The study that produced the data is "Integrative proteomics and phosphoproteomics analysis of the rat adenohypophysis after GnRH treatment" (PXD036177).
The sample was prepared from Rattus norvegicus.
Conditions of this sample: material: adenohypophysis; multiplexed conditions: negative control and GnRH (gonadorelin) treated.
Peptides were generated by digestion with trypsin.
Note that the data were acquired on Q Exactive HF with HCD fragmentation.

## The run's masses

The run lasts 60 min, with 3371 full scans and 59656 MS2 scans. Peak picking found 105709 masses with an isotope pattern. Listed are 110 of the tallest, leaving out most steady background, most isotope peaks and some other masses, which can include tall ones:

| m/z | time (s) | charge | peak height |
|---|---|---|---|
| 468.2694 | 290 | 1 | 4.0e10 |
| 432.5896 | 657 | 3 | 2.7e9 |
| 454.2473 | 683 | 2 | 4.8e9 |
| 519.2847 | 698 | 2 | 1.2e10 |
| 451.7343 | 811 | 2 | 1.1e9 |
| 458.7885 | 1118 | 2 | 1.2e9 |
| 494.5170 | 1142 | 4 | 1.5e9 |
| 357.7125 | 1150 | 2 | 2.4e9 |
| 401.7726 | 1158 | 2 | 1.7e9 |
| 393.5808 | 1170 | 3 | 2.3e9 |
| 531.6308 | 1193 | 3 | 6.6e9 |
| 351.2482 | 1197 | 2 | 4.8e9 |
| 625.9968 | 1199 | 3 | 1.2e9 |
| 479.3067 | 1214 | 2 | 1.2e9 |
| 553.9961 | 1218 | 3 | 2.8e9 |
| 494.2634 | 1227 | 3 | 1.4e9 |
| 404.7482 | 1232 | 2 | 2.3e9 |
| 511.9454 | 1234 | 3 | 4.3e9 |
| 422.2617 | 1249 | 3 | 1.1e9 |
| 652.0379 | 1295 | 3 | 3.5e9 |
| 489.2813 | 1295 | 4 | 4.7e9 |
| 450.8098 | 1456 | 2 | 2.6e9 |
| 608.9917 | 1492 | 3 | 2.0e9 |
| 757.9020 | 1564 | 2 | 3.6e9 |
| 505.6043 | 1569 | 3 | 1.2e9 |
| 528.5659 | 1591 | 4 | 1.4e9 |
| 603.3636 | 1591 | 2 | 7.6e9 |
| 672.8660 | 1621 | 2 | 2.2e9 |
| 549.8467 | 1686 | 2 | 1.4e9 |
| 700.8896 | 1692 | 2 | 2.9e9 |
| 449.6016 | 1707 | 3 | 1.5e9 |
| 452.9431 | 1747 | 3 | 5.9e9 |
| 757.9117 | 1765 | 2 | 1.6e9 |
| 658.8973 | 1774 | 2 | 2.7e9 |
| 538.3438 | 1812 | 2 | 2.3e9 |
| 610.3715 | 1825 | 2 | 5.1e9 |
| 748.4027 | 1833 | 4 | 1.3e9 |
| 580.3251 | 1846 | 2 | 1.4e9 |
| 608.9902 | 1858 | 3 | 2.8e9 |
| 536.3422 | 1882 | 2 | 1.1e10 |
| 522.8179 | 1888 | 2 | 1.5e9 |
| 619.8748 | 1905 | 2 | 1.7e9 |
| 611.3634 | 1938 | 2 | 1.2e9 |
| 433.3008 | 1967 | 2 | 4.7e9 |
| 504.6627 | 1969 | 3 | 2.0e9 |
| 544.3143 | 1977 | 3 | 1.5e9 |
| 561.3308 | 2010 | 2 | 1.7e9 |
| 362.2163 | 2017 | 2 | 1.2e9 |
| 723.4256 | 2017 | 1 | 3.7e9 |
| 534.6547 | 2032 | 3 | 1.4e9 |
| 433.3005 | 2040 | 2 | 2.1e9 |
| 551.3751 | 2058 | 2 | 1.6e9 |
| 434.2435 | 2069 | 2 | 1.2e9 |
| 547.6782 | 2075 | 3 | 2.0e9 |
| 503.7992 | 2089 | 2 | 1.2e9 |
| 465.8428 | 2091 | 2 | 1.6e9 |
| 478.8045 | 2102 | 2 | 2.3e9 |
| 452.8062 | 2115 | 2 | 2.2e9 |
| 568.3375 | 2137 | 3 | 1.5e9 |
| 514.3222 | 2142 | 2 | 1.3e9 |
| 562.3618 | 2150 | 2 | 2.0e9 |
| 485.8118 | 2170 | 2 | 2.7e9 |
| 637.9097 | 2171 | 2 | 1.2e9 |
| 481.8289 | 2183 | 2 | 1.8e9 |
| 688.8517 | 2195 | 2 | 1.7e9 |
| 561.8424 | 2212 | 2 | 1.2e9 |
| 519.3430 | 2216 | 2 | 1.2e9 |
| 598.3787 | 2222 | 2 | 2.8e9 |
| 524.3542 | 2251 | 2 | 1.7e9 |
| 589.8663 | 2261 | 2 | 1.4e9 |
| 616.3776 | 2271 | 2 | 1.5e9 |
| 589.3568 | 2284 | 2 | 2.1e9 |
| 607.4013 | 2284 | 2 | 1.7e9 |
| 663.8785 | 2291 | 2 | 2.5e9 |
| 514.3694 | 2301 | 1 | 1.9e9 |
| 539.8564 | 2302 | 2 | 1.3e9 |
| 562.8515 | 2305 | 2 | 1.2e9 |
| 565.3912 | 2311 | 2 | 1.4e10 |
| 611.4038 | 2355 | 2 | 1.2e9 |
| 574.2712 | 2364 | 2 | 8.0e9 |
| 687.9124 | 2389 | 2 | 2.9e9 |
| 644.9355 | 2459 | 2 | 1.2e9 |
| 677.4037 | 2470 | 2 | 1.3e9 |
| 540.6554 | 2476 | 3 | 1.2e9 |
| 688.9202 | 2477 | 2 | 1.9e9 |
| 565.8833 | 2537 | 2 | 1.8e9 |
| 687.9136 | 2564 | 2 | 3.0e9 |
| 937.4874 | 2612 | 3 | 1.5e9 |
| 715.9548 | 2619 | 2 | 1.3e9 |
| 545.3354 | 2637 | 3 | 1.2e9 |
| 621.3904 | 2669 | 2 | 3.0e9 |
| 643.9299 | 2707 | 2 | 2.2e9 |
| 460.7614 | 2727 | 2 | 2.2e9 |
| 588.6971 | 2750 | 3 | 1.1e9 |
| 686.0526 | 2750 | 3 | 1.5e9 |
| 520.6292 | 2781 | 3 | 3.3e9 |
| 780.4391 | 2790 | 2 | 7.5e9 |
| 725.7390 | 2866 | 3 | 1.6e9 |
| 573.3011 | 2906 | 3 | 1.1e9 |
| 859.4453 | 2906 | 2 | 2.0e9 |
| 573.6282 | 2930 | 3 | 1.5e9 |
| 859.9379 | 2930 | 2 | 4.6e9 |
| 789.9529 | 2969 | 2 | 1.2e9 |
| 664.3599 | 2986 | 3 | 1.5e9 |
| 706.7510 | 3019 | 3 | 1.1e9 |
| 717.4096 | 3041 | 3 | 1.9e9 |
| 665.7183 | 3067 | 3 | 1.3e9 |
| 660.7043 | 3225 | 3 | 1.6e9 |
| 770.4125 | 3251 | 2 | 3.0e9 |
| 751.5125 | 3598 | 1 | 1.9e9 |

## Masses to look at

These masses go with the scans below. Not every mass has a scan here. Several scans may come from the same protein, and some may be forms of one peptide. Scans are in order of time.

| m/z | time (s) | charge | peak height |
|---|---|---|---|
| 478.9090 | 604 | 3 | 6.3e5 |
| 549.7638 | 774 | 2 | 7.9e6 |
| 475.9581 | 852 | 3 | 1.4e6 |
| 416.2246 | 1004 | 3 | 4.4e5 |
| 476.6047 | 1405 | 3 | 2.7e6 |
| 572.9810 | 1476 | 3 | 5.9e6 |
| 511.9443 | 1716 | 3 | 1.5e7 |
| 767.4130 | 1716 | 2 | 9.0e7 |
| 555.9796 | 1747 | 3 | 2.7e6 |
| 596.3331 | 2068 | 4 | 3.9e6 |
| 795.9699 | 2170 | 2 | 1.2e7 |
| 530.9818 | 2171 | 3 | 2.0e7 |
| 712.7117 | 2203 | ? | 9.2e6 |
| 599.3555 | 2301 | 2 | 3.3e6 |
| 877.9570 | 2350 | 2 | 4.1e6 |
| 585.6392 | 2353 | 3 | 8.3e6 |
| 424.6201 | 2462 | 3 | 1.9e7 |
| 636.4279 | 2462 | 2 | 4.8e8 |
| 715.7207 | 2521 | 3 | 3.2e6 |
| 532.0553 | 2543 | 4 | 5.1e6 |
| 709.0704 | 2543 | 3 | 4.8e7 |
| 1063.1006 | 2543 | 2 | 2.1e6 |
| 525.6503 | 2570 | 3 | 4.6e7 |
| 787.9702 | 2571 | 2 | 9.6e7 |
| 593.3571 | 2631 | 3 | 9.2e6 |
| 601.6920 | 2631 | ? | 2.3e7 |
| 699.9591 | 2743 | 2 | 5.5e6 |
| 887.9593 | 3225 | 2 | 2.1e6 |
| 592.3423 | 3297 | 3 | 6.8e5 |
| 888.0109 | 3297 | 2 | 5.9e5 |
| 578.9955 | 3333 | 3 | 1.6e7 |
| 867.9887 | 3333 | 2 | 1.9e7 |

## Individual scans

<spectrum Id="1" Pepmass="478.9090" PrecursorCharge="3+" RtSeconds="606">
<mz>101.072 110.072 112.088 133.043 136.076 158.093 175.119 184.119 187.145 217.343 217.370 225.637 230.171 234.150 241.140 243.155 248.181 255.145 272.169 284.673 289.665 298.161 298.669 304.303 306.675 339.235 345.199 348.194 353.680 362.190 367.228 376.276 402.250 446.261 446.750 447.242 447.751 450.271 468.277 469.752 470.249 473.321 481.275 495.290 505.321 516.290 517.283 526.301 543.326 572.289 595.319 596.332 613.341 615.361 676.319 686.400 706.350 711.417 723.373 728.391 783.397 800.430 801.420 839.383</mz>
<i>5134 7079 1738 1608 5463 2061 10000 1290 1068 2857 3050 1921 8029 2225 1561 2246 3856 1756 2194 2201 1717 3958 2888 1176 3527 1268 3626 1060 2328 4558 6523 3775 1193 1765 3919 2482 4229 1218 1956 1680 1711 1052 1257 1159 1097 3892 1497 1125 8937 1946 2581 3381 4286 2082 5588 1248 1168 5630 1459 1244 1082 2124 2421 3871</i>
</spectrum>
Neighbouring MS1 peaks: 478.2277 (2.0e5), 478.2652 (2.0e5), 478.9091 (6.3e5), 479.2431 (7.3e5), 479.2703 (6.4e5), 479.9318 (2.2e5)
Annotation: 175.119 = y1, 402.250 = y3, 516.290 = y4, 676.319 = y5, 839.383 = y6, 367.228 = b1, 184.119 = b1++, 468.277 = b2, 596.332 = b3, 298.669 = b3++, 158.093 = y1-NH3, 450.271 = b2-H2O, 225.637 = b2-H2O++, 289.665 = b3-H2O++, 339.235 = a1, 101.072 = imm. Q, 110.072 = imm. H, 112.088 = imm. R-NH3, 133.043 = imm. C(cam), 136.076 = imm. Y, 230.171 = cleaved tag
Top candidate: [TMT6plex]-HTQYC[Carbamidomethyl]NNIR
Estimated confidence: secure
Could also be: none
Source protein: Ubiquitin-like modifier-activating enzyme 1 (Uba1, Q5U300)

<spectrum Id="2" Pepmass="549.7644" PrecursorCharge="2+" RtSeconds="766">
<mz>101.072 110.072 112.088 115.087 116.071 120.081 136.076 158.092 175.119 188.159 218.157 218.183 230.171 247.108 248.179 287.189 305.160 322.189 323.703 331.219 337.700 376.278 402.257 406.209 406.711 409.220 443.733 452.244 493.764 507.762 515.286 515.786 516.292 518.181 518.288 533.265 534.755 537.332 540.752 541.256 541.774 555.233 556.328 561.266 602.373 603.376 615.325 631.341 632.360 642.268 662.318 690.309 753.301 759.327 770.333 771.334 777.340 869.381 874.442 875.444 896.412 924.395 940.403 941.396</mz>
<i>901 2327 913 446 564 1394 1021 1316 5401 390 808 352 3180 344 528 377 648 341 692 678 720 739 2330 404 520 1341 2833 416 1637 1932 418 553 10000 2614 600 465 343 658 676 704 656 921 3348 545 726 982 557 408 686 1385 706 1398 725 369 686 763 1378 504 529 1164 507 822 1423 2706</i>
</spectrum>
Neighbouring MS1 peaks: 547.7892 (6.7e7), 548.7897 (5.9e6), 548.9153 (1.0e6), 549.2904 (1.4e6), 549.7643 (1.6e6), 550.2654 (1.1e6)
Annotation: 175.119 = y1, 322.189 = y2, 409.220 = y3, 287.189 = b1, 561.266 = b3, 690.309 = b4, 777.340 = b5, 158.092 = y1-NH3, 305.160 = y2-NH3, 759.327 = b5-H2O, 662.318 = a4, 541.256 = p-NH3++, 112.088 = imm. R-NH3, 120.081 = imm. F, 230.171 = cleaved tag
Top candidate: [TMT6plex]-GC[Carbamidomethyl]NESFR
Estimated confidence: secure
Could also be: none
Source protein: Partitioning defective 3 homolog (Pard3, Q9Z340)

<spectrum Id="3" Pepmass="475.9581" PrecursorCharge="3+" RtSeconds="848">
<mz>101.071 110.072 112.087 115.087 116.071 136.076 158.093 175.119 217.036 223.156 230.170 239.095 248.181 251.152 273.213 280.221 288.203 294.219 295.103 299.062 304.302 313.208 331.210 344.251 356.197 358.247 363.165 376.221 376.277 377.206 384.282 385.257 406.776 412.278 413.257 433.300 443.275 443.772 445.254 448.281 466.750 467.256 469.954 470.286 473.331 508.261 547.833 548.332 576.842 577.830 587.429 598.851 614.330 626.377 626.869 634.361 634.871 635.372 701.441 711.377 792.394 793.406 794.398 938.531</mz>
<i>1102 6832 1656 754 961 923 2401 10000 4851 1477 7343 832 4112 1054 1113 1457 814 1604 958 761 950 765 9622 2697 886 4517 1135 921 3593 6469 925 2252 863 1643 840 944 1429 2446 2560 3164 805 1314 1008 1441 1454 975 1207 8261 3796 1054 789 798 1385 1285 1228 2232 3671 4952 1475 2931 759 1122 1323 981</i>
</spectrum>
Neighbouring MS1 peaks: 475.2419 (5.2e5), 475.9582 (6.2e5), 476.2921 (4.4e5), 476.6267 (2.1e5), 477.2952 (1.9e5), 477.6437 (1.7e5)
Annotation: 175.119 = y1, 331.210 = y3, 614.330 = y6, 711.377 = y7, 356.197 = y7++, 587.429 = b1, 294.219 = b1++, 358.247 = b2++, 406.776 = b3++, 548.332 = b6++, 576.842 = b7++, 626.377 = b8++, 158.093 = y1-NH3, 469.954 = p-H2O+++, 470.286 = p-NH3+++, 101.071 = imm. Q, 112.087 = imm. R-NH3, 230.170 = cleaved tag
Top candidate: [TMT6plex]-K[TMT6plex]QPPADGVR
Estimated confidence: secure
Could also be: none
Source protein: Partitioning defective 3 homolog (Pard3, Q9Z340)

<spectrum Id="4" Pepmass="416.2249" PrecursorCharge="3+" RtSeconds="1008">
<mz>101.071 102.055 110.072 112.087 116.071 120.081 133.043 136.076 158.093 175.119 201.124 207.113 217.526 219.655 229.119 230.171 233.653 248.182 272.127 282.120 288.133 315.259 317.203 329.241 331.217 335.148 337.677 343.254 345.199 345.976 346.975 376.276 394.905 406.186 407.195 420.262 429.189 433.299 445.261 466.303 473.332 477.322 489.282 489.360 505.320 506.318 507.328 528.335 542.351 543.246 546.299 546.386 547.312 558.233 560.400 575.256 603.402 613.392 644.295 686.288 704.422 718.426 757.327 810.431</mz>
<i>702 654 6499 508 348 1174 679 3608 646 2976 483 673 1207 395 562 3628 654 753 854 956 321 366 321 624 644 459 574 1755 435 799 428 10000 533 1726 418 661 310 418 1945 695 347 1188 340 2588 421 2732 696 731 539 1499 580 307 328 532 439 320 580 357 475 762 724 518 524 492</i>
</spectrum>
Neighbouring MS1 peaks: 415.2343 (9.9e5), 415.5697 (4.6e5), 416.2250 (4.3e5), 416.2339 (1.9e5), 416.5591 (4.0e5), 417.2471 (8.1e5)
Annotation: 175.119 = y1, 335.148 = y2, 406.186 = y3, 543.246 = y4, 272.127 = y4++, 644.295 = y5, 343.254 = b1, 506.318 = b2, 704.422 = b4, 158.093 = y1-NH3, 315.259 = a1, 110.072 = imm. H, 112.087 = imm. R-NH3, 133.043 = imm. C(cam), 136.076 = imm. Y, 230.171 = cleaved tag
Top candidate: [TMT6plex]-LYPTHAC[Carbamidomethyl]R
Estimated confidence: secure
Could also be: none
Source protein: Tryptophan 5-hydroxylase 1 (Tph1, P09810) (or a close relative)

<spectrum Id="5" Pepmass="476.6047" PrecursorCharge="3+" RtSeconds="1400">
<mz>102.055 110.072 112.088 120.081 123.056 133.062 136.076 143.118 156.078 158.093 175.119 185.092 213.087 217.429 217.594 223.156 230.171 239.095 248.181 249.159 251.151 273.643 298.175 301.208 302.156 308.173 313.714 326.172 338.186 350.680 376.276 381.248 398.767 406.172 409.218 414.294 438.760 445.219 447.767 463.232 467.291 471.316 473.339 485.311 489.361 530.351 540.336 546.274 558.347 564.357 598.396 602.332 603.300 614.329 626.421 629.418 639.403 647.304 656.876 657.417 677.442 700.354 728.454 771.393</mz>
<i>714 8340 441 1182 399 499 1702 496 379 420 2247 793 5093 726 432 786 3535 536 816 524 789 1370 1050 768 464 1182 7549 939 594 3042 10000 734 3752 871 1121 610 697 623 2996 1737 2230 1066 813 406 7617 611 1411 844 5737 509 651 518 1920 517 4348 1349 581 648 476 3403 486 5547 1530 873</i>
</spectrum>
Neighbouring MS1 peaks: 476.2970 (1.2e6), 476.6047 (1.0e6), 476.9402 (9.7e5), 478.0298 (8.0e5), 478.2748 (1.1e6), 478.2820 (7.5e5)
Annotation: 175.119 = y1, 409.218 = y3, 546.274 = y4, 273.643 = y4++, 603.300 = y5, 302.156 = y5++, 700.354 = y6, 350.680 = y6++, 771.393 = y7, 301.208 = b1, 414.294 = b2, 471.316 = b3, 558.347 = b4, 657.417 = b5, 728.454 = b6, 158.093 = y1-NH3, 540.336 = b4-H2O, 639.403 = b5-H2O, 530.351 = a4, 629.418 = a5, 110.072 = imm. H, 112.088 = imm. R-NH3, 120.081 = imm. F, 230.171 = cleaved tag
Top candidate: [TMT6plex]-AIGSVAPGHSFR
Estimated confidence: secure
Could also be: none
Source protein: Diacylglycerol kinase theta (Dgkq, D3ZEY4)

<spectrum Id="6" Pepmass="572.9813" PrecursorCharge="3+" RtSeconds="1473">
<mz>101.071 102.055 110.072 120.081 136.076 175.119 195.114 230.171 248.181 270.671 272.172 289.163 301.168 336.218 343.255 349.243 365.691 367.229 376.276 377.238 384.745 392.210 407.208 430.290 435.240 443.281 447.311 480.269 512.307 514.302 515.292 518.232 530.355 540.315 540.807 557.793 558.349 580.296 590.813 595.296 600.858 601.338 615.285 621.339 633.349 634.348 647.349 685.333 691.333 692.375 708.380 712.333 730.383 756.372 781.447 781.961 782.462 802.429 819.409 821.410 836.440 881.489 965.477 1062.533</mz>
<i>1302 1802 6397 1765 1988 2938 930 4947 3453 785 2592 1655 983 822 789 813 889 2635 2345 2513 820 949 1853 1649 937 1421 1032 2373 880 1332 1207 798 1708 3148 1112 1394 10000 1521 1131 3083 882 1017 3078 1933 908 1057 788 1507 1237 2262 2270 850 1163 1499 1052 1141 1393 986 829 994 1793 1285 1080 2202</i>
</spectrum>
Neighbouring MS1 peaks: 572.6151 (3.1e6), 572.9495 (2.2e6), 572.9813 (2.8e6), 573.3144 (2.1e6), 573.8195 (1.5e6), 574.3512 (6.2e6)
Annotation: 175.119 = y1, 272.172 = y2, 480.269 = y4, 595.296 = y5, 708.380 = y6, 836.440 = y7, 965.477 = y8, 1062.533 = y9, 580.296 = y10++, 343.255 = b1, 430.290 = b2, 558.349 = b3, 881.489 = b6, 819.409 = y7-NH3, 530.355 = a3, 101.071 = imm. Q, 102.055 = imm. E, 110.072 = imm. H, 230.171 = cleaved tag
Top candidate: [TMT6plex]-LSQPPEQLDAHPR
Estimated confidence: secure
Could also be: none
Source protein: Partitioning defective 3 homolog (Pard3, Q9Z340)

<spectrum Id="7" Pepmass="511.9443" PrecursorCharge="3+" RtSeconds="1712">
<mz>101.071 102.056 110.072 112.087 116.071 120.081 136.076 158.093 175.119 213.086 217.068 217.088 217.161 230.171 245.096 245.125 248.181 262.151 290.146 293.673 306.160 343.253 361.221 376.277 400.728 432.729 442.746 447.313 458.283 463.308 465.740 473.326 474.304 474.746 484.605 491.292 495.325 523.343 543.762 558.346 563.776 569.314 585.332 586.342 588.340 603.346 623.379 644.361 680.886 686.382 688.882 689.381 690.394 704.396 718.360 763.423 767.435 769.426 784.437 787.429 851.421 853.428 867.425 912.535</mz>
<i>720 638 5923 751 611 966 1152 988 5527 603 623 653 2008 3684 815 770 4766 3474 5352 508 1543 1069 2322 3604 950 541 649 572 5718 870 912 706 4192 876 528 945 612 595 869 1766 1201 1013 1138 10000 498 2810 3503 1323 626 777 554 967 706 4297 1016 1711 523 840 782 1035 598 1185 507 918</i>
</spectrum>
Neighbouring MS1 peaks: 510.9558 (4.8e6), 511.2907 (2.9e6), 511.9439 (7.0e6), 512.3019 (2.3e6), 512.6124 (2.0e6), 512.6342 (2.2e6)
Annotation: 175.119 = y1, 262.151 = y2, 361.221 = y3, 474.304 = y4, 603.346 = y5, 704.396 = y6, 851.421 = y7, 474.746 = y8++, 343.253 = b1, 458.283 = b2, 586.342 = b3, 158.093 = y1-NH3, 245.125 = y2-NH3, 585.332 = y5-H2O, 686.382 = y6-H2O, 787.429 = y7-CH4SO, 442.746 = y8-CH4SO++, 465.740 = y8-H2O++, 569.314 = b3-NH3, 558.346 = a3, 245.096 = int. PM[Oxidation], 101.071 = imm. Q, 102.056 = imm. E, 112.087 = imm. R-NH3, 230.171 = cleaved tag
Top candidate: [TMT6plex]-LDQPM[Oxidation]TEIVSR
Estimated confidence: secure
Could also be: none
Source protein: Ubiquitin-like modifier-activating enzyme 1 (Uba1, Q5U300)

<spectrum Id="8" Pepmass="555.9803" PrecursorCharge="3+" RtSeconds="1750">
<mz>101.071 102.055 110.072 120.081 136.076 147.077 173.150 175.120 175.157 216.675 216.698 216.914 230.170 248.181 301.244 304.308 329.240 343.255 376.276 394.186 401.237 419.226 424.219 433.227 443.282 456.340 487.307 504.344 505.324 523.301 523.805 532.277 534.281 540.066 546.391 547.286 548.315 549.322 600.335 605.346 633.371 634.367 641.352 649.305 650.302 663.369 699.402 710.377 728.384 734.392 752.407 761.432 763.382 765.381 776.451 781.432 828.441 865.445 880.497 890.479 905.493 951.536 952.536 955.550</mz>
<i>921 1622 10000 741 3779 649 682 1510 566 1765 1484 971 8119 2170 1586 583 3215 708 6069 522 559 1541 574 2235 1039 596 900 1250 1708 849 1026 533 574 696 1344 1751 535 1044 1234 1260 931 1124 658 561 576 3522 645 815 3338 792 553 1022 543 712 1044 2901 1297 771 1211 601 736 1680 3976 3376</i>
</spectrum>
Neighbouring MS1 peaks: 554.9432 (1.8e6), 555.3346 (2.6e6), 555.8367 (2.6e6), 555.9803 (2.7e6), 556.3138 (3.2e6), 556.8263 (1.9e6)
Annotation: 376.276 = y1, 546.391 = y3, 600.335 = b3, 699.402 = b4, 828.441 = b5, 101.071 = imm. Q, 102.055 = imm. E, 136.076 = imm. Y, 230.170 = cleaved tag
Top candidate: [TMT6plex]-QNQVEYEGLK[TMT6plex]
Estimated confidence: probable
Could also be: none
Source protein: BICD cargo adaptor 1 (Bicd1, A0A8I5ZKI9)

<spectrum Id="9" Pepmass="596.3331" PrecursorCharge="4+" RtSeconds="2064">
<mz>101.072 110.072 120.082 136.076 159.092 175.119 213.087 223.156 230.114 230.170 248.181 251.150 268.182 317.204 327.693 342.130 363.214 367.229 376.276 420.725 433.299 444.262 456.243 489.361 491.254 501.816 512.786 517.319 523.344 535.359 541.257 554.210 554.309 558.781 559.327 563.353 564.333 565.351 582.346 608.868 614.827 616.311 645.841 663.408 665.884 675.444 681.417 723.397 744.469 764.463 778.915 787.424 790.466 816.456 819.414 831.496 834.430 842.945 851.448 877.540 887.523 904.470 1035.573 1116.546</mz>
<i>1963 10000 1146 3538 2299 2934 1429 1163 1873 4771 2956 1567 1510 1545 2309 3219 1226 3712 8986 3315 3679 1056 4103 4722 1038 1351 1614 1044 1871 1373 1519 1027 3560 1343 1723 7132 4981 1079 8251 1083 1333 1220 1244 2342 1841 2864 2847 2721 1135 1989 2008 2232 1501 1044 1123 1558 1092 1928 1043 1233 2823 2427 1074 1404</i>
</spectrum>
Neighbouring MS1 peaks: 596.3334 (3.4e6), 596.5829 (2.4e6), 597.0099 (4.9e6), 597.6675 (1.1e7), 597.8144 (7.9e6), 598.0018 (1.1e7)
Annotation: 376.276 = y1, 501.816 = y6++, 559.327 = y7++, 608.868 = y8++, 665.884 = y9++, 444.262 = y9+++, 723.397 = y10++, 787.424 = y11++, 851.448 = y12++, 317.204 = b1, 582.346 = b4, 681.417 = b5, 778.915 = y11-NH3++, 842.945 = y12-NH3++, 564.333 = b4-H2O, 663.408 = b5-H2O, 101.072 = imm. Q, 230.170 = cleaved tag
Top candidate: [TMT6plex]-SPPAVQQDNVDEDLIRK[TMT6plex]
Estimated confidence: secure
Could also be: none
Source protein: Ubiquitin-like modifier-activating enzyme 1 (Uba1, Q5U300)

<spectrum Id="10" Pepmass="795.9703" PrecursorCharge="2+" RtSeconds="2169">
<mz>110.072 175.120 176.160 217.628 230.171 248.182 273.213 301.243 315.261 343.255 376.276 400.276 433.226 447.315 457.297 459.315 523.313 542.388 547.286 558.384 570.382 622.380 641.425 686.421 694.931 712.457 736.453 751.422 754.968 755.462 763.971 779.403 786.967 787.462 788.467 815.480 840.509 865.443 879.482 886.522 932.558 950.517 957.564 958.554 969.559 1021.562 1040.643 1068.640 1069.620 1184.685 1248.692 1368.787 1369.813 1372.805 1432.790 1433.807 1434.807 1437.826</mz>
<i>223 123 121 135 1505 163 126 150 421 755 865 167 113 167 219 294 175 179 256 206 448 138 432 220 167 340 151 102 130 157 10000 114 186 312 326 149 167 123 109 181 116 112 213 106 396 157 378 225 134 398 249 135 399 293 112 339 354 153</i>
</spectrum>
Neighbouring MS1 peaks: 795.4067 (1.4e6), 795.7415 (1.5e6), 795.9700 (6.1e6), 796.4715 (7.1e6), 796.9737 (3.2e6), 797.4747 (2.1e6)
Annotation: 376.276 = y1, 523.313 = y2, 622.380 = y3, 751.422 = y4, 879.482 = y5, 950.517 = y6, 1021.562 = y7, 1248.692 = y10, 343.255 = b1, 400.276 = b2, 457.297 = b3, 570.382 = b4, 641.425 = b5, 712.457 = b6, 840.509 = b7, 969.559 = b8, 459.315 = y2-CH4SO, 558.384 = y3-CH4SO, 815.480 = y5-CH4SO, 886.522 = y6-CH4SO, 957.564 = y7-CH4SO, 1184.685 = y10-CH4SO, 315.261 = a1, 542.388 = a4, 763.971 = p-CH4SO++, 786.967 = p-H2O++, 787.462 = p-NH3++, 230.171 = cleaved tag
Top candidate: [TMT6plex]-IGGLAAQEVM[Oxidation]K[TMT6plex]
Estimated confidence: secure
Could also be: none
Source protein: Ubiquitin-like modifier-activating enzyme 1 (Uba1, Q5U300)

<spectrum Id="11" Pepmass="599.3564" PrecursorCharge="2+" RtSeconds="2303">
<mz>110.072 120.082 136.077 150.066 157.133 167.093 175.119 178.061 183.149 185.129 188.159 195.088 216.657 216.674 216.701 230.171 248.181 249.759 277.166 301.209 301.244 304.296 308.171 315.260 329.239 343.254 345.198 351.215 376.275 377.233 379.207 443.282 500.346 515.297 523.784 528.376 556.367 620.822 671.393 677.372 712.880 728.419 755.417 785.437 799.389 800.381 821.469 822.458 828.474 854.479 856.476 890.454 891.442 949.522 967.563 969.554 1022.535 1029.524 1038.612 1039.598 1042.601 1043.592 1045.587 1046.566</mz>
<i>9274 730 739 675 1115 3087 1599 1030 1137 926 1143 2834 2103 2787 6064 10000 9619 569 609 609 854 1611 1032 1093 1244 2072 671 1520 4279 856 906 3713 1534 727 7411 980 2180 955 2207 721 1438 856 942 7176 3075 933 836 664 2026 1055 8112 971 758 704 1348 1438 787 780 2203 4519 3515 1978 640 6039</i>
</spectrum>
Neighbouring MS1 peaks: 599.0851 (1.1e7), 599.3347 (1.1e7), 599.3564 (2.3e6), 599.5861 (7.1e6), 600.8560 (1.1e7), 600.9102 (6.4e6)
Annotation: none
Top candidate: no peptide assigned

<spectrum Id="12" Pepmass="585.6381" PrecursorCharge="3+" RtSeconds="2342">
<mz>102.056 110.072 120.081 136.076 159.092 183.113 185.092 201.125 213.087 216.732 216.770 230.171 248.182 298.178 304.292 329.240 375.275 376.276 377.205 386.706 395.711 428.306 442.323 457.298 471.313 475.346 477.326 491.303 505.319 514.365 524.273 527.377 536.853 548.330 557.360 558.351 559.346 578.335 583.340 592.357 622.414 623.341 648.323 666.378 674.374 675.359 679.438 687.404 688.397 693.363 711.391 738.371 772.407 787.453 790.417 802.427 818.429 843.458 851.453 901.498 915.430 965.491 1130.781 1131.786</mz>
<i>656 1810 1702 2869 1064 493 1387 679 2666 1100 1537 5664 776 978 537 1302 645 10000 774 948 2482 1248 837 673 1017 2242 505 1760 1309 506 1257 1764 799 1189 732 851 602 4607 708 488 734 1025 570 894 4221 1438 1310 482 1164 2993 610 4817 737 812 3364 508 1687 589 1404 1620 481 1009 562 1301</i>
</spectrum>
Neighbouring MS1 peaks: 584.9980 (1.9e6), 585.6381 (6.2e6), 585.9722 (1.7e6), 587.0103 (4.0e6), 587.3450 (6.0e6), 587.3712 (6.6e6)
Annotation: 376.276 = y1, 491.303 = y2, 578.335 = y3, 693.363 = y4, 790.417 = y5, 395.711 = y5++, 377.205 = b1, 524.273 = b2, 623.341 = b3, 738.371 = b4, 851.453 = b5, 965.491 = b6, 772.407 = y5-H2O, 386.706 = y5-H2O++, 559.346 = b3-CH4SO, 674.374 = b4-CH4SO, 787.453 = b5-CH4SO, 901.498 = b6-CH4SO, 185.092 = int. PD-CO, 213.087 = int. PD, 120.081 = imm. F, 230.171 = cleaved tag
Top candidate: [TMT6plex]-M[Oxidation]FVDLNPDSDK[TMT6plex]
Estimated confidence: secure
Could also be: none
Source protein: Guanine nucleotide-binding protein G(q) subunit alpha (Gnaq, P82471) (or a close relative)
Likely co-fragmented peptide: [TMT6plex]-VVVC[Carbamidomethyl]DNGTGFVK[TMT6plex], 3+, precursor 585.00. Ions: 428.306 = b2, 475.346 = y2, 527.377 = b3, 622.414 = y3, 679.438 = y4, 687.404 = b4

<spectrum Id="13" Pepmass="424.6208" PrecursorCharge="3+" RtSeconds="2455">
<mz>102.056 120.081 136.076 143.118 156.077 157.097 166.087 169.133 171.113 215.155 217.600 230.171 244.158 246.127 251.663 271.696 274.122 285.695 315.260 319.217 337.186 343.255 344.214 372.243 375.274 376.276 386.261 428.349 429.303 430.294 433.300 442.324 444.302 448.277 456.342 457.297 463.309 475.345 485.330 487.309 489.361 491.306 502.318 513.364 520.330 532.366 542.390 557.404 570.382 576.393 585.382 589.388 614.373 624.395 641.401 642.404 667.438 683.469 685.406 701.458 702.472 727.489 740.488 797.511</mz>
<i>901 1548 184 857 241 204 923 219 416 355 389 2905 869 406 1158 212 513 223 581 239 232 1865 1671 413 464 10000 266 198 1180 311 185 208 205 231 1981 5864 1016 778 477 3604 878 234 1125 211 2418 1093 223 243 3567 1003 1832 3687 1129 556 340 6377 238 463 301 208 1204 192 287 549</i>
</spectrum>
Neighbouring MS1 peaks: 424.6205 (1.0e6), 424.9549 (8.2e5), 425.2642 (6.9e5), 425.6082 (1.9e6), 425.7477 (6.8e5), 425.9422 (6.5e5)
Annotation: 376.276 = y1, 475.345 = y2, 532.366 = y3, 589.388 = y4, 702.472 = y5, 344.214 = b1, 457.297 = b2, 570.382 = b3, 683.469 = b4, 740.488 = b5, 797.511 = b6, 429.303 = a2, 542.390 = a3, 143.118 = int. LG-CO, 157.097 = int. GV, 171.113 = int. LG, 230.171 = cleaved tag
Top candidate: [TMT6plex]-NIILGGVK[TMT6plex]
Estimated confidence: secure
Could also be: none
Source protein: Ubiquitin-like modifier-activating enzyme 1 (Uba1, Q5U300)

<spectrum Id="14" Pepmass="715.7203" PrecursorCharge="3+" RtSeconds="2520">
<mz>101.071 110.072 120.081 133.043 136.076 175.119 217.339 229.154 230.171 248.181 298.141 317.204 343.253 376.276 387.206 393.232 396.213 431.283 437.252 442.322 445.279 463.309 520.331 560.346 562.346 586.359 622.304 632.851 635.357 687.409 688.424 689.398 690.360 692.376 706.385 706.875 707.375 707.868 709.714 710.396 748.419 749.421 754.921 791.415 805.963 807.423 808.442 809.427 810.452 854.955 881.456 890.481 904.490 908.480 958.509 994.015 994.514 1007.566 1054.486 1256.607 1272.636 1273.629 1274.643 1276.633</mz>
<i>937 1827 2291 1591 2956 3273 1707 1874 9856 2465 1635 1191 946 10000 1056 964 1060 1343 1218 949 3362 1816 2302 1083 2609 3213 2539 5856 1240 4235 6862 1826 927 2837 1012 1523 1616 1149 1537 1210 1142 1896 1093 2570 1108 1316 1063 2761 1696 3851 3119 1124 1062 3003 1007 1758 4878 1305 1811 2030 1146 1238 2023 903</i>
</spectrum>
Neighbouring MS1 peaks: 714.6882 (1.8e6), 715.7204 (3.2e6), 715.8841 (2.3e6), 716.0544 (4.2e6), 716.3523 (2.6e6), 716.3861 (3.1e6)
Annotation: 175.119 = y1, 437.252 = y3, 881.456 = y7, 1256.607 = y10, 317.204 = b1, 445.279 = b4++, 632.851 = b7++, 689.398 = b8++, 754.921 = b9++, 854.955 = b11++, 904.490 = b12++, 709.714 = p-H2O+++, 101.071 = imm. Q, 136.076 = imm. Y, 230.171 = cleaved tag
Top candidate: [TMT6plex]-SQSK[TMT6plex]PYDIMAEVYR
Estimated confidence: secure
Could also be: none
Source protein: 5'-AMP-activated protein kinase catalytic subunit alpha-2 (Prkaa2, Q09137)

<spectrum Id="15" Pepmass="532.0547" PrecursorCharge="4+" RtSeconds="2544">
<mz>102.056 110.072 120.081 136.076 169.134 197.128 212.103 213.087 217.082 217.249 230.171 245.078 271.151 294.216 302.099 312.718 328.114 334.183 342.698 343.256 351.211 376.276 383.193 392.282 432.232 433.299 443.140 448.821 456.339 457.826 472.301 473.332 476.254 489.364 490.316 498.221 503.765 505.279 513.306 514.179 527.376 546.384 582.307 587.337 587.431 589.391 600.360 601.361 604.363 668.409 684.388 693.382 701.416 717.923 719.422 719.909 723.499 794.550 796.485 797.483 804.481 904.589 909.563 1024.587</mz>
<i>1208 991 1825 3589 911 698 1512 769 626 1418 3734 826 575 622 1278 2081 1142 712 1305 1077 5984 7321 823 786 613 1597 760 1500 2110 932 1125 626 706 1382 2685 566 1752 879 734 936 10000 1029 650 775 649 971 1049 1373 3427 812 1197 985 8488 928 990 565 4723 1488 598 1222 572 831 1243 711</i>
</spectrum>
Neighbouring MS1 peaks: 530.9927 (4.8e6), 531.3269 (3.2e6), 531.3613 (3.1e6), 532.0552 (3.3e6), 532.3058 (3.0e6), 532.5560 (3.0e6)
Annotation: 376.276 = y1, 490.316 = y2, 604.363 = y3, 701.416 = y4, 351.211 = y4++, 343.256 = b1, 456.339 = b2, 527.376 = b3, 723.499 = b5, 909.563 = b7, 1024.587 = b8, 587.337 = y3-NH3, 684.388 = y4-NH3, 342.698 = y4-NH3++, 169.134 = int. PV-CO, 197.128 = int. PV, 212.103 = int. PN, 217.082 = int. DE-CO, 245.078 = int. DE, 302.099 = int. ADD, 383.193 = int. PVAD, 498.221 = int. PVADD, 102.056 = imm. E, 230.171 = cleaved tag
Top candidate: [TMT6plex]-LIAPVADDETAVPNNK[TMT6plex]
Estimated confidence: secure
Could also be: none
Source protein: L-lactate dehydrogenase B chain (Ldhb, P42123)

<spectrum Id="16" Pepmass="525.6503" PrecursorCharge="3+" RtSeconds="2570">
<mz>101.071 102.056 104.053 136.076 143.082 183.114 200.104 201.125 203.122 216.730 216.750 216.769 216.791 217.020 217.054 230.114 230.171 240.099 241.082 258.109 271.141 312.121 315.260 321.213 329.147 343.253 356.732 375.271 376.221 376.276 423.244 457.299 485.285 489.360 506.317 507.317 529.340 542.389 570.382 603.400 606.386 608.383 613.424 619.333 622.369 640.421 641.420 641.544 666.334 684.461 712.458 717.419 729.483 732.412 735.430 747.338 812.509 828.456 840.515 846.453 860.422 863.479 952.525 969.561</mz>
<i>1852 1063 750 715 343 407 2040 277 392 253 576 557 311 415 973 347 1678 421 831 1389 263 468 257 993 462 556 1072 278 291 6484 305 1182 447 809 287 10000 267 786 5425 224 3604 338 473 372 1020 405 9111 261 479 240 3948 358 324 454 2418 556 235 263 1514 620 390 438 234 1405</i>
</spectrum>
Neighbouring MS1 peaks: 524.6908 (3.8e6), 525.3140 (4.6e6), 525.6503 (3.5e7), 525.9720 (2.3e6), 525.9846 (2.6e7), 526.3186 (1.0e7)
Compared with scan 10, this peptide measures about 16.00 Da lighter. Shared peaks include that scan's b1, b3, b4, b5, b6, b7, b8 and y1. Shifted by that mass: that scan's y2 to 507.317, y3 to 606.386, y4 to 735.430.
Annotation: 376.276 = y1, 507.317 = y2, 606.386 = y3, 735.430 = y4, 343.253 = b1, 457.299 = b3, 570.382 = b4, 641.420 = b5, 712.458 = b6, 840.515 = b7, 969.561 = b8, 717.419 = y4-H2O, 846.453 = y5-NH3, 423.244 = y5-H2O++, 952.525 = b8-NH3, 315.260 = a1, 542.389 = a4, 613.424 = a5, 684.461 = a6, 143.082 = int. AA, 200.104 = int. AQ, 230.114 = int. QE-CO, 240.099 = int. QE-H2O, 258.109 = int. QE, 271.141 = int. AAQ, 329.147 = int. AQE, 101.071 = imm. Q, 102.056 = imm. E, 104.053 = imm. M, 230.171 = cleaved tag
Top candidate: [TMT6plex]-IGGLAAQEVMK[TMT6plex]
Estimated confidence: secure
Could also be: none
Source protein: Ubiquitin-like modifier-activating enzyme 1 (Uba1, Q5U300)

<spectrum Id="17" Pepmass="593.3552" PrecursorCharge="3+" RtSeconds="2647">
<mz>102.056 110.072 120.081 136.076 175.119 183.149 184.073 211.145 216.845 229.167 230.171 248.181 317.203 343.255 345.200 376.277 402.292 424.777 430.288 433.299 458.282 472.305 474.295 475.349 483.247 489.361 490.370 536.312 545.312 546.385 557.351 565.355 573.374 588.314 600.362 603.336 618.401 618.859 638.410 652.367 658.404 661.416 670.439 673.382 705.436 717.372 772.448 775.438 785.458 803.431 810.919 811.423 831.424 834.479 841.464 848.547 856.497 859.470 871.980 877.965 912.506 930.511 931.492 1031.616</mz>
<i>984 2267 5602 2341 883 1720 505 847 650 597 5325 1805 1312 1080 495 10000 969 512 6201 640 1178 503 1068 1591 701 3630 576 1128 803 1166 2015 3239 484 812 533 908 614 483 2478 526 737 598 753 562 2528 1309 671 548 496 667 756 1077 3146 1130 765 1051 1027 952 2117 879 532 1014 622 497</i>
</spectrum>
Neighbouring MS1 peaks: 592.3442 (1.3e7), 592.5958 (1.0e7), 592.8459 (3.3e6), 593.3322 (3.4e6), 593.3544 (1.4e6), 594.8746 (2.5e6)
Annotation: 376.277 = y1, 475.349 = y2, 638.410 = y3, 848.547 = y5, 424.777 = y5++, 345.200 = b1, 545.312 = b3, 658.404 = b4, 772.448 = b6, 859.470 = b7, 930.511 = b8, 841.464 = b7-H2O, 912.506 = b8-H2O, 317.203 = a1, 136.076 = imm. Y, 230.171 = cleaved tag
Top candidate: [TMT6plex]-DVTIGGSAPIYVK[TMT6plex]
Estimated confidence: secure
Could also be: none
Source protein: Partitioning defective 3 homolog (Pard3, Q9Z340)

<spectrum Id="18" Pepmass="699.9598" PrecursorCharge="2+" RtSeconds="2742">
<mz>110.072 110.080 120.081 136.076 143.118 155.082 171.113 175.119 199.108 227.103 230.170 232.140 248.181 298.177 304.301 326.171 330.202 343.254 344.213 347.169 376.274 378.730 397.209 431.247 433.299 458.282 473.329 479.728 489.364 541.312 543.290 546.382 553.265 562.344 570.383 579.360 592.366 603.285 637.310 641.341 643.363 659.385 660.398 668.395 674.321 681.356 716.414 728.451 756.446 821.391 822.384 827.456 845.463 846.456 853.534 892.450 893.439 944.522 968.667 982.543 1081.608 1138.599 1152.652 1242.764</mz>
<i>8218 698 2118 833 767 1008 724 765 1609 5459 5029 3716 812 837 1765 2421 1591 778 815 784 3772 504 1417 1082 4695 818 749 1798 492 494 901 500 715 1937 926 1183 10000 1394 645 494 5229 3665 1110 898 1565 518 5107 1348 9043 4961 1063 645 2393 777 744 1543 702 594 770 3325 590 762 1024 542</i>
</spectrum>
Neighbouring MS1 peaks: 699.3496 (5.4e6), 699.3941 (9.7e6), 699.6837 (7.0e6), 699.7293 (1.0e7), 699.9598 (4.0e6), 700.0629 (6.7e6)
Annotation: 376.274 = y1, 433.299 = y2, 546.382 = y3, 968.667 = y7, 344.213 = b1, 431.247 = b2, 853.534 = b6, 230.170 = cleaved tag
Top candidate: [TMT6plex]-NSPVLLLGK[TMT6plex]
Estimated confidence: probable
Could also be: none
Source protein: Cysteine protease (Atg4c, F1M3M0)
Likely co-fragmented peptide: [TMT6plex]-LDANIPEVAVEGPEGK[TMT6plex], 3+, precursor 699.39. Ions: 458.282 = b2, 562.344 = y3, 643.363 = b4, 716.414 = y5, 756.446 = b5, 845.463 = y6, 944.522 = y7, 982.543 = b7, 1081.608 = b8, 1152.652 = b9

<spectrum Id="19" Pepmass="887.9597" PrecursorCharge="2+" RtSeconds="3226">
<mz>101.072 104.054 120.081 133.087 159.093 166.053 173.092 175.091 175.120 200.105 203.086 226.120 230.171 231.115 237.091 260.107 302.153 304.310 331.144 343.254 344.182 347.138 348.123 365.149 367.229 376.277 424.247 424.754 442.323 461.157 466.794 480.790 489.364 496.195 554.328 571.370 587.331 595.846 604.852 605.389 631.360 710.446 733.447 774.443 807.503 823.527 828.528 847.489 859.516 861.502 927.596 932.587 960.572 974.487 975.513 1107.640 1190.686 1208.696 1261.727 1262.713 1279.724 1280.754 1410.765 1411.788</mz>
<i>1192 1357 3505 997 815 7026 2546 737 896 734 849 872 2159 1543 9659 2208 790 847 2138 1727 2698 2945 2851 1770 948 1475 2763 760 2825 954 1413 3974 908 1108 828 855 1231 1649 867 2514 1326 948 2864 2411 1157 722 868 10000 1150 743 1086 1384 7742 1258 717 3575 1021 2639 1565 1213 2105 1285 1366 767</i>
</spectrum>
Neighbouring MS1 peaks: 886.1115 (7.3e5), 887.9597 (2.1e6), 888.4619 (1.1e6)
Annotation: 166.053 = y1, 237.091 = y2, 365.149 = y3, 496.195 = y4, 343.254 = b1, 442.323 = b2, 605.389 = b3, 733.447 = b4, 847.489 = b5, 960.572 = b6, 1107.640 = b7, 1208.696 = b8, 1279.724 = b9, 1410.765 = b10, 173.092 = y2-CH4SO, 347.138 = y3-H2O, 348.123 = y3-NH3, 1190.686 = b8-H2O, 1261.727 = b9-H2O, 1262.713 = b9-NH3, 175.091 = int. AM-CO, 200.105 = int. QA, 203.086 = int. AM, 260.107 = int. MQ, 331.144 = int. AMQ, 101.072 = imm. Q, 104.054 = imm. M, 120.081 = imm. F, 230.171 = cleaved tag
Top candidate: [TMT6plex]-LVYQNIFTAMQAM[Oxidation]
Estimated confidence: secure
Could also be: none
Source protein: Guanine nucleotide-binding protein G(q) subunit alpha (Gnaq, P82471)

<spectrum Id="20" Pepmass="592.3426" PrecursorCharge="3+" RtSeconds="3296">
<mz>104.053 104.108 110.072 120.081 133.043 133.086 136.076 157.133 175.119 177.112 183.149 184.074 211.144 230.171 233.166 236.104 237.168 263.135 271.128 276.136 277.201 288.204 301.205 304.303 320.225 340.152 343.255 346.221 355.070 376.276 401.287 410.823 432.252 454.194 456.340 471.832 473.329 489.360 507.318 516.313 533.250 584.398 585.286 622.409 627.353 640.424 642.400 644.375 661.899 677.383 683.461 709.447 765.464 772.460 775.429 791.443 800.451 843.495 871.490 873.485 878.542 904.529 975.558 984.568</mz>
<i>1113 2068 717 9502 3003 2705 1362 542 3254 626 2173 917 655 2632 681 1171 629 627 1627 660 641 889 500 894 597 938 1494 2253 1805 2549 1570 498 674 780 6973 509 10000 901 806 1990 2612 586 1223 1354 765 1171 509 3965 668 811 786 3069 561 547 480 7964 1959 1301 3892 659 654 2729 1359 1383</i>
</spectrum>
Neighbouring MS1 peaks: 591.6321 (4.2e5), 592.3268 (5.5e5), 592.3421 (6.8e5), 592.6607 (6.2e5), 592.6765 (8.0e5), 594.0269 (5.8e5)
Annotation: 175.119 = y1, 288.204 = y2, 401.287 = y3, 516.313 = y4, 644.375 = y5, 791.443 = y6, 904.529 = y7, 975.558 = y8, 343.255 = b1, 456.340 = b2, 640.424 = b4, 800.451 = b5, 871.490 = b6, 984.568 = b7, 627.353 = y5-NH3, 622.409 = b4-H2O, 772.460 = a5, 843.495 = a6, 183.149 = int. LP-CO, 211.144 = int. LP, 276.136 = int. FQ, 120.081 = imm. F, 133.043 = imm. C(cam), 230.171 = cleaved tag
Top candidate: [TMT6plex]-LLPSC[Carbamidomethyl]ALFQDLIR
Estimated confidence: secure
Could also be: none
Source protein: Polyprenal reductase (Srd5a3, Q5RJM1)

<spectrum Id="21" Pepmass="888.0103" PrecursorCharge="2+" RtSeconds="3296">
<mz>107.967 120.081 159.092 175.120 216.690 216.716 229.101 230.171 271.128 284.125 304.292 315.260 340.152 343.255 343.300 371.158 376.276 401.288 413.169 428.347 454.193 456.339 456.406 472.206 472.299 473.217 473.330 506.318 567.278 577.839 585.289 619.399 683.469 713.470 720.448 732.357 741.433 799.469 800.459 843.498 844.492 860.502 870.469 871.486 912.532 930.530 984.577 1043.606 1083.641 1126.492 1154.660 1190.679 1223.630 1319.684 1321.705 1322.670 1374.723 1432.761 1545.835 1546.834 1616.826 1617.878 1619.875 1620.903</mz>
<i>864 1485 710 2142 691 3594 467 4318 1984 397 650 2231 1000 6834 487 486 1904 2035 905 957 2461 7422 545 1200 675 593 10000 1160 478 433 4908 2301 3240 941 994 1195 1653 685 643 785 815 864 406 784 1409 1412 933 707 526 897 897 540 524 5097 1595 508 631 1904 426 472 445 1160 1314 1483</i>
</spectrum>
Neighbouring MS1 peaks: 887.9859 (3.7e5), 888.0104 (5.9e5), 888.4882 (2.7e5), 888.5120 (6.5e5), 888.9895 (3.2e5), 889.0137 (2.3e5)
The same neutral mass as scan 20, at another charge and at about the same time. Recurring here: that scan's b1, b2, b5, b6, b7, y1 and y3.
Annotation: 175.120 = y1, 401.288 = y3, 1319.684 = y11, 1432.761 = y12, 343.255 = b1, 456.339 = b2, 800.459 = b5, 871.486 = b6, 984.577 = b7, 1374.723 = b10, 315.260 = a1, 428.347 = a2, 843.498 = a6, 120.081 = imm. F, 230.171 = cleaved tag
Top candidate: [TMT6plex]-LLPSC[Carbamidomethyl]ALFQDLIR
Estimated confidence: secure
Could also be: none
Source protein: Polyprenal reductase (Srd5a3, Q5RJM1)

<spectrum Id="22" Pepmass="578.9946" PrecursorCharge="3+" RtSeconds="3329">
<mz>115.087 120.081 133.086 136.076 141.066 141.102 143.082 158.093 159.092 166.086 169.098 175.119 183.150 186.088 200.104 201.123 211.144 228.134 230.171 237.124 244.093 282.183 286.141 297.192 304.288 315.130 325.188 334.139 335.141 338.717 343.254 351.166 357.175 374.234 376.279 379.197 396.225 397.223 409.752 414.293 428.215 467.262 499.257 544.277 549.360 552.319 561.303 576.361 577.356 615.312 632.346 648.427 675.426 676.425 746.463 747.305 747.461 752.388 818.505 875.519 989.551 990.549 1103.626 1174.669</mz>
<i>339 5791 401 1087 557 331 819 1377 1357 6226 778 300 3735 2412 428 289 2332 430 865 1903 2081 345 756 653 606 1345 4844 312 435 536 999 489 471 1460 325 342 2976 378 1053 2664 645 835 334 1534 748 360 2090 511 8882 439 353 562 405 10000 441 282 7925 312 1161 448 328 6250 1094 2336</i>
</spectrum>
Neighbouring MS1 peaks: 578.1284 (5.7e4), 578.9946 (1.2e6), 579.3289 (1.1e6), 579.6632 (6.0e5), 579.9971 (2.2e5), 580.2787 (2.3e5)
Annotation: 166.086 = y1, 237.124 = y2, 351.166 = y3, 561.303 = y5, 632.346 = y6, 343.254 = b1, 414.293 = b2, 577.356 = b3, 676.425 = b4, 747.461 = b5, 818.505 = b6, 875.519 = b7, 990.549 = b8, 1103.626 = b9, 1174.669 = b10, 334.139 = y3-NH3, 544.277 = y5-NH3, 615.312 = y6-NH3, 549.360 = a3, 648.427 = a4, 115.087 = int. AA-CO, 141.102 = int. AP-CO, 143.082 = int. AA, 158.093 = int. NA-CO, 169.098 = int. AP, 183.150 = int. PI-CO, 186.088 = int. NA, 200.104 = int. AAG, 211.144 = int. PI, 228.134 = int. IN, 244.093 = int. AGD, 282.183 = int. LAP, 286.141 = int. GDL, 315.130 = int. AAGD, 325.188 = int. PIN, 357.175 = int. AGDL, 396.225 = int. APIN, 120.081 = imm. F, 136.076 = imm. Y, 230.171 = cleaved tag
Top candidate: [TMT6plex]-LAYVAAGDLAPINAF
Estimated confidence: secure
Could also be: none
Source protein: Ubiquitin-like modifier-activating enzyme 1 (Uba1, Q5U300)

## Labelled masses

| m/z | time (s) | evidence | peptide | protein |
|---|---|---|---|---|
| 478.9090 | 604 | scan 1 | [TMT6plex]-HTQYC[Carbamidomethyl]NNIR | Uba1 |
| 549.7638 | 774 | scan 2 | [TMT6plex]-GC[Carbamidomethyl]NESFR | Pard3 |
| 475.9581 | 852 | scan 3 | [TMT6plex]-K[TMT6plex]QPPADGVR | Pard3 |
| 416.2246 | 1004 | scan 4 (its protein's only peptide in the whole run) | [TMT6plex]-LYPTHAC[Carbamidomethyl]R | Tph1 (or a close relative) (rests on one peptide) |
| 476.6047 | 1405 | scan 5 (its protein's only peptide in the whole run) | [TMT6plex]-AIGSVAPGHSFR | Dgkq (rests on one peptide) |
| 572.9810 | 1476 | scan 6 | [TMT6plex]-LSQPPEQLDAHPR | Pard3 |
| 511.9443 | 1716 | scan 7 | [TMT6plex]-LDQPM[Oxidation]TEIVSR | Uba1 |
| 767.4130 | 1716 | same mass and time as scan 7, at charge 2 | [TMT6plex]-LDQPM[Oxidation]TEIVSR | Uba1 |
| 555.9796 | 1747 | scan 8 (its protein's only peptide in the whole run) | [TMT6plex]-QNQVEYEGLK[TMT6plex] | Bicd1 (rests on one peptide) |
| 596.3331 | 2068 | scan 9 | [TMT6plex]-SPPAVQQDNVDEDLIRK[TMT6plex] | Uba1 |
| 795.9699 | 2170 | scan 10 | [TMT6plex]-IGGLAAQEVM[Oxidation]K[TMT6plex] | Uba1 |
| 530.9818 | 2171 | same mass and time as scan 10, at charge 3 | [TMT6plex]-IGGLAAQEVM[Oxidation]K[TMT6plex] | Uba1 |
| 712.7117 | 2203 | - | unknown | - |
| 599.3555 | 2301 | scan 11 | unknown | - |
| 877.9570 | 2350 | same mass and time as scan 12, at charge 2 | [TMT6plex]-M[Oxidation]FVDLNPDSDK[TMT6plex] | Gnaq (or a close relative) |
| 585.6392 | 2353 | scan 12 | [TMT6plex]-M[Oxidation]FVDLNPDSDK[TMT6plex] | Gnaq (or a close relative) |
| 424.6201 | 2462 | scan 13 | [TMT6plex]-NIILGGVK[TMT6plex] | Uba1 |
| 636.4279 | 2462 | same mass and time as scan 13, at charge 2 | [TMT6plex]-NIILGGVK[TMT6plex] | Uba1 |
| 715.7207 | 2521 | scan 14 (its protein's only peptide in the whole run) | [TMT6plex]-SQSK[TMT6plex]PYDIMAEVYR | Prkaa2 (rests on one peptide) |
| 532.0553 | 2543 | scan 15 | [TMT6plex]-LIAPVADDETAVPNNK[TMT6plex] | Ldhb |
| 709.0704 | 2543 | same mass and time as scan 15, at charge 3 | [TMT6plex]-LIAPVADDETAVPNNK[TMT6plex] | Ldhb |
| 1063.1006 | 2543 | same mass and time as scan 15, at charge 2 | [TMT6plex]-LIAPVADDETAVPNNK[TMT6plex] | Ldhb |
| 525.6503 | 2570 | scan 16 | [TMT6plex]-IGGLAAQEVMK[TMT6plex] | Uba1 |
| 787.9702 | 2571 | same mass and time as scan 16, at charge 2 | [TMT6plex]-IGGLAAQEVMK[TMT6plex] | Uba1 |
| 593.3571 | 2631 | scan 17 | [TMT6plex]-DVTIGGSAPIYVK[TMT6plex] | Pard3 |
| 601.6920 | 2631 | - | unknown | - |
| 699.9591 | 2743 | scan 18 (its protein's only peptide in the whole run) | [TMT6plex]-NSPVLLLGK[TMT6plex] | Atg4c (rests on one peptide) |
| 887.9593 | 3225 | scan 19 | [TMT6plex]-LVYQNIFTAMQAM[Oxidation] | Gnaq |
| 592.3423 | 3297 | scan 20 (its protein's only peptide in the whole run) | [TMT6plex]-LLPSC[Carbamidomethyl]ALFQDLIR | Srd5a3 (rests on one peptide) |
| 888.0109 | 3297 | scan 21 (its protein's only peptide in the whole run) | [TMT6plex]-LLPSC[Carbamidomethyl]ALFQDLIR | Srd5a3 (rests on one peptide) |
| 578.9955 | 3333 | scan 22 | [TMT6plex]-LAYVAAGDLAPINAF | Uba1 |
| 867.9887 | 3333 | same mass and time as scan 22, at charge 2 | [TMT6plex]-LAYVAAGDLAPINAF | Uba1 |

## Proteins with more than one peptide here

- Scans 1, 7, 9, 10, 13, 16 and 22: 6 peptides of Ubiquitin-like modifier-activating enzyme 1 (Uba1, Q5U300). These scans cover residues 90-97, 369-411, 715-723 and 1011-1021 of its 1058 residues.
- Scans 2, 3, 6 and 17: 4 peptides of Partitioning defective 3 homolog (Pard3, Q9Z340). These scans cover residues 408-420, 479-491, 920-926 and 1298-1306 of its 1337 residues.
- Scans 12 and 19: 2 peptides of Guanine nucleotide-binding protein G(q) subunit alpha (Gnaq, P82471). These scans cover residues 78-90 and 312-322 of its 359 residues. 1 of the peptides could also come from a close relative.